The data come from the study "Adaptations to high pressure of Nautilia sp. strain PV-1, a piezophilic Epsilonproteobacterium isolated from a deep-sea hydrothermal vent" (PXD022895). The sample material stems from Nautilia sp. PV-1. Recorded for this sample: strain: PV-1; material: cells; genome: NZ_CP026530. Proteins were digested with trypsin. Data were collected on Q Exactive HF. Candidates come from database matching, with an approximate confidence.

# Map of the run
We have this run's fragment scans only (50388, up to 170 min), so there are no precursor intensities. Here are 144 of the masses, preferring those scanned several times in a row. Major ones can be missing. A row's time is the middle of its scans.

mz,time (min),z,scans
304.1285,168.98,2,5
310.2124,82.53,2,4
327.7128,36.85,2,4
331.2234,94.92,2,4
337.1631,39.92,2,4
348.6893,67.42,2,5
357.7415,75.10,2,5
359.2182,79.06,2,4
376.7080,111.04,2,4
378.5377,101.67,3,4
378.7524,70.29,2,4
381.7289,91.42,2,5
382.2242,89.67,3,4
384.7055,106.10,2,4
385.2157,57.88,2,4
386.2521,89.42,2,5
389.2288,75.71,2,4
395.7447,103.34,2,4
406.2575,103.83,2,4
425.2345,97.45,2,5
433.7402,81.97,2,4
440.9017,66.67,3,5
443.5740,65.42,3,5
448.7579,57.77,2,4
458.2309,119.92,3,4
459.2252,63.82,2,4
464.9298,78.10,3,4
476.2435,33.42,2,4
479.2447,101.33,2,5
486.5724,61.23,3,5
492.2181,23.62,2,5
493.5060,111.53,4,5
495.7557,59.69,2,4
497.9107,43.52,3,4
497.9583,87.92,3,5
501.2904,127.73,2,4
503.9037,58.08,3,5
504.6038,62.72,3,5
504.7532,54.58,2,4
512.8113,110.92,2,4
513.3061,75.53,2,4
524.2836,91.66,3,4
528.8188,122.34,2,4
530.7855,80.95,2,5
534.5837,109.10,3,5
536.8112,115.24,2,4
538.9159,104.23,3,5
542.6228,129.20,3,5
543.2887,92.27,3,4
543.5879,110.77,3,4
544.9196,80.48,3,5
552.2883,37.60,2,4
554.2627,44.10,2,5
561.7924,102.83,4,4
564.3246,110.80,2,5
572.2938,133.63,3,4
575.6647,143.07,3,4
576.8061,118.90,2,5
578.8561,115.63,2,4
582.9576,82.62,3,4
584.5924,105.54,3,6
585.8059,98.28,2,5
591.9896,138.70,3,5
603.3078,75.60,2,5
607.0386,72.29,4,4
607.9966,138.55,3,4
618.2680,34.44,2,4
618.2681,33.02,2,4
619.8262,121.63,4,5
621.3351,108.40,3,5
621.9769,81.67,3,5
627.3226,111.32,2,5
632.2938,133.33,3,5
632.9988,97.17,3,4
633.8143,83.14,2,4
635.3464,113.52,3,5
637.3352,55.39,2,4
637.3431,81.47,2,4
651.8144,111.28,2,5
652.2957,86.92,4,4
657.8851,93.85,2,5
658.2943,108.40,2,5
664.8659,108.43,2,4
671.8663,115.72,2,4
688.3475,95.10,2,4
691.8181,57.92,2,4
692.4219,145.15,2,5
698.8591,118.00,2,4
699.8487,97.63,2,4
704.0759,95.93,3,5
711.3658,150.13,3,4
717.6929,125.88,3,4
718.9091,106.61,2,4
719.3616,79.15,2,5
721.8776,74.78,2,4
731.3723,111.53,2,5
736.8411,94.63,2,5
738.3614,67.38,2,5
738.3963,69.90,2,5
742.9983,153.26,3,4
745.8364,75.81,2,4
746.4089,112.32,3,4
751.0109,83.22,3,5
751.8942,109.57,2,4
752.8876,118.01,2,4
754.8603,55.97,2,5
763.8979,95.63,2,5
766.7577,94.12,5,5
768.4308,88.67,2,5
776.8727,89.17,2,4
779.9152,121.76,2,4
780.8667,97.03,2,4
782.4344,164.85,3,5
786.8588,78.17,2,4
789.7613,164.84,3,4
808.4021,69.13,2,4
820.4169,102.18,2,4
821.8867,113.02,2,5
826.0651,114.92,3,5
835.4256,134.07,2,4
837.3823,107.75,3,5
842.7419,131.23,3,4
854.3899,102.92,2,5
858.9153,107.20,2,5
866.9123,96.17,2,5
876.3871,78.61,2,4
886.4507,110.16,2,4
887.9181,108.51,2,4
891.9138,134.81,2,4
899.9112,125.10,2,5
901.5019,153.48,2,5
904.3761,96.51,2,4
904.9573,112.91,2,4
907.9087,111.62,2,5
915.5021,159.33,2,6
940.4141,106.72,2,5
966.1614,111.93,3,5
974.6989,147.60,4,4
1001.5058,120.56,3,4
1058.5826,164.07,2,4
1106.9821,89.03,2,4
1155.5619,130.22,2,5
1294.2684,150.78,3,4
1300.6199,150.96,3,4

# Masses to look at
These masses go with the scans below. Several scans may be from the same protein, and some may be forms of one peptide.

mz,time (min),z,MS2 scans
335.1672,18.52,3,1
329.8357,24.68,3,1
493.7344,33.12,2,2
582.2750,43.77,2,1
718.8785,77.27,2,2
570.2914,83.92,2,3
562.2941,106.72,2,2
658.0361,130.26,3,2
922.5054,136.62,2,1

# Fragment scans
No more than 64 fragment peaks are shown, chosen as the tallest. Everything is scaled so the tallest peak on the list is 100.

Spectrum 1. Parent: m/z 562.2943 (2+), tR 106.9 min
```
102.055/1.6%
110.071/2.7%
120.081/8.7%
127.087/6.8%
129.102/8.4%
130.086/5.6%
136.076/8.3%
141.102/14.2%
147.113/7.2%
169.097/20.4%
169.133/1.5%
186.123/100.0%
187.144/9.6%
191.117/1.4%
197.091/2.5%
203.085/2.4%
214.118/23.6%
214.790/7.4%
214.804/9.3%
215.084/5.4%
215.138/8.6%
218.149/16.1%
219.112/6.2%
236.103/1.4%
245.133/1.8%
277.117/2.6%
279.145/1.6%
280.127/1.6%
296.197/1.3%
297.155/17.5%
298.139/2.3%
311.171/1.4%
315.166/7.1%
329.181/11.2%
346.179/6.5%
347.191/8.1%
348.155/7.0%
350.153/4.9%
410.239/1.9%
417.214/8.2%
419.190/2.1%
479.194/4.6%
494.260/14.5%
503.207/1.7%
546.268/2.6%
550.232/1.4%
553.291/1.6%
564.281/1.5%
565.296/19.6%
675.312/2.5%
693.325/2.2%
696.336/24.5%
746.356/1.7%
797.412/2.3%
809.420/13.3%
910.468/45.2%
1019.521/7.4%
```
Fragment annotation:
147.113: y1
218.149: y2
347.191: y3
494.260: y4
565.296: y5
696.336: y6
809.420: y7
910.468: y8
214.118: b2
315.166: b3
129.102: y1-H2O
130.086: y1-NH3
329.181: y3-H2O
197.091: b2-NH3
297.155: b3-H2O
298.139: b3-NH3
410.239: b4-H2O
186.123: a2
553.291: precursor-H2O(2+)
187.144: int. TI-CO
191.117: int. AF-CO
203.085: int. MA
215.138: int. TI
219.112: int. AF
245.133: int. IM
277.117: int. FE
346.179: int. TIM
348.155: int. AFE
350.153: int. MAF
417.214: int. TIMA
419.190: int. AFEA
479.194: int. MAFE
102.055: immonium E
120.081: immonium F
Possible peptides:
  NVTIMAFEAK (firm, 99%)
Protein: Mcp-domain signal transduction protein (NAMH_0441, B9L8A2, Nautilia profundicola)

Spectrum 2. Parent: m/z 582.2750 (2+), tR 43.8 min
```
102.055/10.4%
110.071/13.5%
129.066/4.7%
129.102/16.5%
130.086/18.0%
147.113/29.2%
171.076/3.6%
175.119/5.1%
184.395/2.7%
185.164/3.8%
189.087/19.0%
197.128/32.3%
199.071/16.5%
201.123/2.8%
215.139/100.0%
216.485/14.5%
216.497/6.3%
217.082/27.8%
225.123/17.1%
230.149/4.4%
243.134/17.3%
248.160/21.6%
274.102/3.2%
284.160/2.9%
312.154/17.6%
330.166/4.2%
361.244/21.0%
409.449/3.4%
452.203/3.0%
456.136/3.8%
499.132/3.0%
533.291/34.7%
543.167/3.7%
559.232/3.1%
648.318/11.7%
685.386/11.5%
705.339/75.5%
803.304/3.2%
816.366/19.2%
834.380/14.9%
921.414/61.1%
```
Fragment annotation:
147.113: y1
248.160: y2
361.244: y3
533.291: y5
648.318: y6
705.339: y7
834.380: y8
921.414: y9
243.134: b2
330.166: b3
803.304: b8
129.102: y1-H2O
130.086: y1-NH3
230.149: y2-H2O
816.366: y8-H2O
452.203: y9-H2O(2+)
225.123: b2-H2O
312.154: b3-H2O
102.055: a1
215.139: a2
189.087: int. SE-CO
199.071: int. SE-H2O
201.123: int. LS
217.082: int. SE
274.102: int. SEG
Possible peptides:
  ELSEGDGDLTK (firm, 99%)
Protein: Mcp-domain signal transduction protein (NAMH_0441, B9L8A2, Nautilia profundicola)

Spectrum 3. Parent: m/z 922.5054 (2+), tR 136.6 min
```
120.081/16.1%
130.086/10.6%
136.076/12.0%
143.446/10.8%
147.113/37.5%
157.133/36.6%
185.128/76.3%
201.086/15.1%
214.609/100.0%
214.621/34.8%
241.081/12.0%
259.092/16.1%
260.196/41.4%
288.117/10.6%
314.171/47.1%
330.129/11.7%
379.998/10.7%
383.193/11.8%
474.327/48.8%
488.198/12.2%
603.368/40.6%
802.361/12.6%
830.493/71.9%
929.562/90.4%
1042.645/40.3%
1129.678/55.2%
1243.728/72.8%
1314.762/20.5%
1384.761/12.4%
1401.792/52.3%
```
Fragment annotation:
147.113: y1
260.196: y2
474.327: y4
603.368: y5
830.493: y7
929.562: y8
1042.645: y9
1129.678: y10
1243.728: y11
1314.762: y12
1401.792: y13
185.128: b2
314.171: b3
802.361: b8
130.086: y1-NH3
1384.761: y13-NH3
157.133: a2
201.086: int. AE
241.081: int. EE-H2O
259.092: int. EE
288.117: int. ESA
330.129: int. AEE
Possible peptides:
  LAEESANSLVNIETIIK (firm, 99%)
Protein: Mcp-domain signal transduction protein (NAMH_0441, B9L8A2, Nautilia profundicola)

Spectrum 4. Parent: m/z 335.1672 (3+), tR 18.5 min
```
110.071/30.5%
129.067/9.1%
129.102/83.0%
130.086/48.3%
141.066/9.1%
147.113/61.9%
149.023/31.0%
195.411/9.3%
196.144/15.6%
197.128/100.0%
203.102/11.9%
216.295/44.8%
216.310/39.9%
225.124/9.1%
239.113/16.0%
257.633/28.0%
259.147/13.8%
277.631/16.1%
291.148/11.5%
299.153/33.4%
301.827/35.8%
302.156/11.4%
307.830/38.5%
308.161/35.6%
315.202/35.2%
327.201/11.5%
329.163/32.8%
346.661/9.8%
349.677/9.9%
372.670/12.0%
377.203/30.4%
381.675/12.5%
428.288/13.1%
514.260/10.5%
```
Fragment annotation:
147.113: y1
377.203: y3
514.260: y4
257.633: y4(2+)
308.161: y5(2+)
381.675: y6(2+)
129.102: y1-H2O
130.086: y1-NH3
299.153: y5-H2O(2+)
349.677: y6-CH4SO(2+)
372.670: y6-H2O(2+)
225.124: b2-NH3
329.163: precursor-H2O(3+)
110.071: immonium H
Possible peptides:
  QLM[Oxidation]THTEK (firm, 99%)
Protein: Mcp-domain signal transduction protein (NAMH_0441, B9L8A2, Nautilia profundicola)

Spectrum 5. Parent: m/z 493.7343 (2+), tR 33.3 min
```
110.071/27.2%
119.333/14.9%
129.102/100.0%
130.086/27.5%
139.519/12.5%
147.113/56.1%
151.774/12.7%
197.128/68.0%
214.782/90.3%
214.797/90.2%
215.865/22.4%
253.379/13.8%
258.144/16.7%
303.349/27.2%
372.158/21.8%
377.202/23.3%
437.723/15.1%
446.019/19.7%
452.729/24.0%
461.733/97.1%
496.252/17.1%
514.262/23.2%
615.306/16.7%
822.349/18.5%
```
Against scan 4, this peptide measures about 17.03 Da lighter. Shared peaks include scan 4's y1, y3 and y4.
Fragment annotation:
147.113: y1
377.202: y3
514.262: y4
615.306: y5
372.158: b3
129.102: y1-H2O
130.086: y1-NH3
258.144: y2-H2O
496.252: y4-H2O
822.349: b7-H2O
197.128: a2
461.733: precursor-CH4SO(2+)
110.071: immonium H
Possible peptides:
  [Gln->pyro-Glu]-QLM[Oxidation]THTEK (firm, 99%)
Protein: Mcp-domain signal transduction protein (NAMH_0441, B9L8A2, Nautilia profundicola)

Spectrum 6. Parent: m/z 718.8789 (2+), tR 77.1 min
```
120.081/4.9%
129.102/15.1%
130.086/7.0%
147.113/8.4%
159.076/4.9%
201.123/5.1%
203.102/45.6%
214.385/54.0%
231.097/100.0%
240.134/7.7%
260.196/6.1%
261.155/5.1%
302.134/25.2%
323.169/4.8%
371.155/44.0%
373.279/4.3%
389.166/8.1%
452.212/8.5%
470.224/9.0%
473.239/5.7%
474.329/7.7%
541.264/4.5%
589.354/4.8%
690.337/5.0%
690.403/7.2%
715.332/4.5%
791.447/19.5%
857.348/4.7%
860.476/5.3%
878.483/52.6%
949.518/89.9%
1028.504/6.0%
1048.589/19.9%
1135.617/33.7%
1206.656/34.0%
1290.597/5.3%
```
Fragment annotation:
147.113: y1
260.196: y2
373.279: y3
474.329: y4
589.354: y5
690.403: y6
791.447: y7
878.483: y8
949.518: y9
1048.589: y10
1135.617: y11
1206.656: y12
231.097: b2
302.134: b3
389.166: b4
129.102: y1-H2O
130.086: y1-NH3
860.476: y8-H2O
371.155: b4-H2O
470.224: b5-H2O
541.264: b6-H2O
203.102: a2
159.076: int. AS
Possible peptides:
  TEASVASTTN[Deamidated]TLIK (firm, 98%)
Protein: Mcp-domain signal transduction protein (NAMH_0441, B9L8A2, Nautilia profundicola)

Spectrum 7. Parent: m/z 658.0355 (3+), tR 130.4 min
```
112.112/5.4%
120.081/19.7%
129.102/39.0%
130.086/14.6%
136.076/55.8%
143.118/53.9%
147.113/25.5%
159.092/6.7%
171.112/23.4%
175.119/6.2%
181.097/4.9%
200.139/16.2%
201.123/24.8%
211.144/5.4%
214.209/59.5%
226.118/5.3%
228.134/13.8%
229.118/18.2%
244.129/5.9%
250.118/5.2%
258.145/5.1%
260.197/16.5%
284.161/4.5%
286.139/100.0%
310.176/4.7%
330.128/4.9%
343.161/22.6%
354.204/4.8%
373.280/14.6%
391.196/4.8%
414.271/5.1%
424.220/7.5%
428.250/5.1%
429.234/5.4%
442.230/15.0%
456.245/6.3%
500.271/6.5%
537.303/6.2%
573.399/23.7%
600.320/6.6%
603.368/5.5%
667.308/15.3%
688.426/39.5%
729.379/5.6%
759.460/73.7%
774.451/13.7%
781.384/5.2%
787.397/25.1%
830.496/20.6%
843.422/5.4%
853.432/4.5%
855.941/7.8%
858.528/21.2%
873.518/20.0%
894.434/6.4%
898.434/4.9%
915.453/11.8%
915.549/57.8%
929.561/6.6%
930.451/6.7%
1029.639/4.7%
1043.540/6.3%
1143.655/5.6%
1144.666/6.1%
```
Against scan 3, the neutral mass is about 128.09 Da heavier. Recurring here: scan 3's y1, y2, y5, y7 and y8. Shifted by that mass: that scan's b8 to 930.451 (b9 here).
Fragment annotation:
147.113: y1
260.197: y2
373.280: y3
603.368: y5
830.496: y7
929.561: y8
729.379: b7
843.422: b8
930.451: b9
1043.540: b10
129.102: y1-H2O
130.086: y1-NH3
Possible peptides:
  KLAEESANSLVNIETIIK (good, 90%)
Protein: Mcp-domain signal transduction protein (NAMH_0441, B9L8A2, Nautilia profundicola)

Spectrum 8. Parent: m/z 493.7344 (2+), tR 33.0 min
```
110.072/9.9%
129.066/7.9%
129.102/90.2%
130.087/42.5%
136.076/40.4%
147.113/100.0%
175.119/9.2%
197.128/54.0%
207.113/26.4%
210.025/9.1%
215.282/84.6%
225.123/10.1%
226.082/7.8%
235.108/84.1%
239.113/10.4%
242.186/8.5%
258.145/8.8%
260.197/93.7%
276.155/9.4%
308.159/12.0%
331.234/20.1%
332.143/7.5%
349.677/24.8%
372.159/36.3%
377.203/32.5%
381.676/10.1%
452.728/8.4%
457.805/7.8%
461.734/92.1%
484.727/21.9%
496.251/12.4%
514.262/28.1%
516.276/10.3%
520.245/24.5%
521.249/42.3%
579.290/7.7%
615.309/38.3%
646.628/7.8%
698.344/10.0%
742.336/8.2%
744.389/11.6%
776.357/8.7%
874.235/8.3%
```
Same precursor as scan 5 and at about the same time. The peaks in common include scan 5's b3, y1, y3, y4 and y5.
Fragment annotation:
147.113: y1
276.155: y2
377.203: y3
514.262: y4
615.309: y5
308.159: y5(2+)
381.676: y6(2+)
225.123: b2
372.159: b3
129.102: y1-H2O
130.087: y1-NH3
258.145: y2-H2O
496.251: y4-H2O
698.344: y6-CH4SO
349.677: y6-CH4SO(2+)
207.113: b2-H2O
776.357: b7-CH4SO
197.128: a2
461.734: precursor-CH4SO(2+)
484.727: precursor-H2O(2+)
110.072: immonium H
Possible peptides:
  [Gln->pyro-Glu]-QLM[Oxidation]THTEK (firm, 99%)
Protein: Mcp-domain signal transduction protein (NAMH_0441, B9L8A2, Nautilia profundicola)

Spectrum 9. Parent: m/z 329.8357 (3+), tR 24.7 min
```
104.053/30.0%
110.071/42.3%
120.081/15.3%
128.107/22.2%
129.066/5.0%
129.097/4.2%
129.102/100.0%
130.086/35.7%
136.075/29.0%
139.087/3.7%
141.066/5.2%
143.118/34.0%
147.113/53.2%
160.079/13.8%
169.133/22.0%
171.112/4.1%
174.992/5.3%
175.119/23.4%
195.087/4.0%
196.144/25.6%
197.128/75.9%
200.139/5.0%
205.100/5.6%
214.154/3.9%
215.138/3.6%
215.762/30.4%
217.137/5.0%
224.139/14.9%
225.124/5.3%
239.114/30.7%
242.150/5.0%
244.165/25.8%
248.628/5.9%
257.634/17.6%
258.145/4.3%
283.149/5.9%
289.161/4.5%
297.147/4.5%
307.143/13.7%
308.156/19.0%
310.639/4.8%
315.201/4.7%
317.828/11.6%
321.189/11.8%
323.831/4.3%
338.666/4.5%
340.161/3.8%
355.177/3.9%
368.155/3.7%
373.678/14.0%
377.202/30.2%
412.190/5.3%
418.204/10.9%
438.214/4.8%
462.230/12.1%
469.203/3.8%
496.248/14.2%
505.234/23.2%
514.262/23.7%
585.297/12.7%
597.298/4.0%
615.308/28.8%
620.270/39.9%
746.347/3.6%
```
Against scan 4, the neutral mass is about 15.99 Da lighter. Recurring here: that scan's y1, y3, y4, y4(2+) and y5(2+). Moved by the same mass, divided by the ion's charge: scan 4's y6(2+) to 373.678.
Fragment annotation:
147.113: y1
377.202: y3
514.262: y4
257.634: y4(2+)
615.308: y5
308.156: y5(2+)
746.347: y6
373.678: y6(2+)
242.150: b2
129.102: y1-H2O
130.086: y1-NH3
258.145: y2-H2O
496.248: y4-H2O
248.628: y4-H2O(2+)
597.298: y5-H2O
224.139: b2-H2O
225.124: b2-NH3
355.177: b3-H2O
297.147: b5-H2O(2+)
412.190: b7-H2O(2+)
214.154: a2
323.831: precursor-H2O(3+)
340.161: int. THT
368.155: int. HTE
469.203: int. THTE
104.053: immonium M
110.071: immonium H
Possible peptides:
  QLMTHTEK (firm, 99%)
Protein: Mcp-domain signal transduction protein (NAMH_0441, B9L8A2, Nautilia profundicola)

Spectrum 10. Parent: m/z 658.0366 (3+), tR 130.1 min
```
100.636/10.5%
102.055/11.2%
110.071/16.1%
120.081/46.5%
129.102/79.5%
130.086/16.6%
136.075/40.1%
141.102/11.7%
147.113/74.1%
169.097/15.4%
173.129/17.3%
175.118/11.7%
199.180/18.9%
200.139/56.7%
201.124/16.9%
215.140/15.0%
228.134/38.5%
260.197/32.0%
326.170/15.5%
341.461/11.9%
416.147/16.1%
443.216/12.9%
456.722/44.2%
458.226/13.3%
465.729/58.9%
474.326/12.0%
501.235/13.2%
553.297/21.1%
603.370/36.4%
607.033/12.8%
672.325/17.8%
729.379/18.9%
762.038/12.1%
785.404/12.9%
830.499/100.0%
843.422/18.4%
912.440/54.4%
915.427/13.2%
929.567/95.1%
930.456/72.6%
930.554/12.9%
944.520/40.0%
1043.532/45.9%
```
Same precursor as scan 7 and at about the same time. Recurring here: scan 7's b8, b9, b10, y1, y2, y5, y7 and y8.
Fragment annotation:
147.113: y1
260.197: y2
474.326: y4
603.370: y5
830.499: y7
929.567: y8
729.379: b7
843.422: b8
930.456: b9
465.729: b9(2+)
1043.532: b10
129.102: y1-H2O
130.086: y1-NH3
553.297: b5-H2O
912.440: b9-H2O
456.722: b9-H2O(2+)
173.129: int. SL-CO
200.139: int. NI-CO
201.124: int. SL
215.140: int. TI
228.134: int. NI
443.216: int. LAEE
458.226: int. NIET
102.055: immonium E
Possible peptides:
  KLAEESANSLVNIETIIK (firm, 99%)
Protein: Mcp-domain signal transduction protein (NAMH_0441, B9L8A2, Nautilia profundicola)

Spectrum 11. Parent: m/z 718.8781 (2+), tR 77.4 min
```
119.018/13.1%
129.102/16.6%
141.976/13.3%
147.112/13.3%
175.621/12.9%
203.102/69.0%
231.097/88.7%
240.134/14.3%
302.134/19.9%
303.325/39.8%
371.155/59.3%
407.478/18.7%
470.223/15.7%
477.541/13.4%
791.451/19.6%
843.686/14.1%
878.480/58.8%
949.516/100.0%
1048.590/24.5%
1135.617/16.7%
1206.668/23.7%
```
Same precursor as scan 6 and at about the same time. Shared peaks include that scan's b3, y1, y7, y8, y9, y10, y11 and y12.
Fragment annotation:
147.112: y1
791.451: y7
878.480: y8
949.516: y9
1048.590: y10
1135.617: y11
1206.668: y12
231.097: b2
302.134: b3
129.102: y1-H2O
371.155: b4-H2O
470.223: b5-H2O
203.102: a2
Possible peptides:
  TEASVASTTN[Deamidated]TLIK (good, 90%)
Protein: Mcp-domain signal transduction protein (NAMH_0441, B9L8A2, Nautilia profundicola)

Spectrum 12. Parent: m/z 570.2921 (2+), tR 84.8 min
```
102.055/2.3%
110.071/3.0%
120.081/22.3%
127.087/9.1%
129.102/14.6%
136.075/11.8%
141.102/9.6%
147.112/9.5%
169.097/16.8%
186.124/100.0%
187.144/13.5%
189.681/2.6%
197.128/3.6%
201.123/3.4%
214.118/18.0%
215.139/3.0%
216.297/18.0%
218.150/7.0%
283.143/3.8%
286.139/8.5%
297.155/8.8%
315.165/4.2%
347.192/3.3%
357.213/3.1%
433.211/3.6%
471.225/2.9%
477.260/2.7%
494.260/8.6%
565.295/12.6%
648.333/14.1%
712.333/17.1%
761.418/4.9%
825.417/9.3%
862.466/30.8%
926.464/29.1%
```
Compared with scan 1, the neutral mass is about 16.00 Da heavier. The peaks in common include scan 1's b2, b3, y1, y2, y3, y4 and y5. Shifted by that mass: scan 1's y6 to 712.333, y7 to 825.417, y8 to 926.464.
Fragment annotation:
147.112: y1
218.150: y2
347.192: y3
494.260: y4
565.295: y5
712.333: y6
825.417: y7
926.464: y8
214.118: b2
315.165: b3
129.102: y1-H2O
201.123: y2-NH3
648.333: y6-CH4SO
761.418: y7-CH4SO
862.466: y8-CH4SO
297.155: b3-H2O
186.124: a2
187.144: int. TI-CO
197.128: int. TI-H2O
215.139: int. TI
433.211: int. TIM[Oxidation]A
102.055: immonium E
120.081: immonium F
Possible peptides:
  NVTIM[Oxidation]AFEAK (firm, 99%)
Protein: Mcp-domain signal transduction protein (NAMH_0441, B9L8A2, Nautilia profundicola)

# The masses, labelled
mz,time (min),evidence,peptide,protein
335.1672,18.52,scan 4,QLM[Oxidation]THTEK,Mcp-domain signal transduction protein (B9L8A2)
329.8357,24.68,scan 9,QLMTHTEK,Mcp-domain signal transduction protein (B9L8A2)
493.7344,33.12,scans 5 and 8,[Gln->pyro-Glu]-QLM[Oxidation]THTEK,Mcp-domain signal transduction protein (B9L8A2)
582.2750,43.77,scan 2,ELSEGDGDLTK,Mcp-domain signal transduction protein (B9L8A2)
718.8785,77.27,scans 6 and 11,TEASVASTTN[Deamidated]TLIK,Mcp-domain signal transduction protein (B9L8A2)
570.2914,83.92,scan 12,NVTIM[Oxidation]AFEAK,Mcp-domain signal transduction protein (B9L8A2)
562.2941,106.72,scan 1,NVTIMAFEAK,Mcp-domain signal transduction protein (B9L8A2)
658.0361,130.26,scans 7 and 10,KLAEESANSLVNIETIIK,Mcp-domain signal transduction protein (B9L8A2)
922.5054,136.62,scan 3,LAEESANSLVNIETIIK,Mcp-domain signal transduction protein (B9L8A2)

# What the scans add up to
- Scans 1, 2, 3, 4, 5, 6, 7, 8, 9, 10, 11 and 12: 6 peptides of Mcp-domain signal transduction protein (NAMH_0441, B9L8A2, Nautilia profundicola). These scans cover residues 74-84, 164-177, 264-281 and 335-352 of its 390 residues.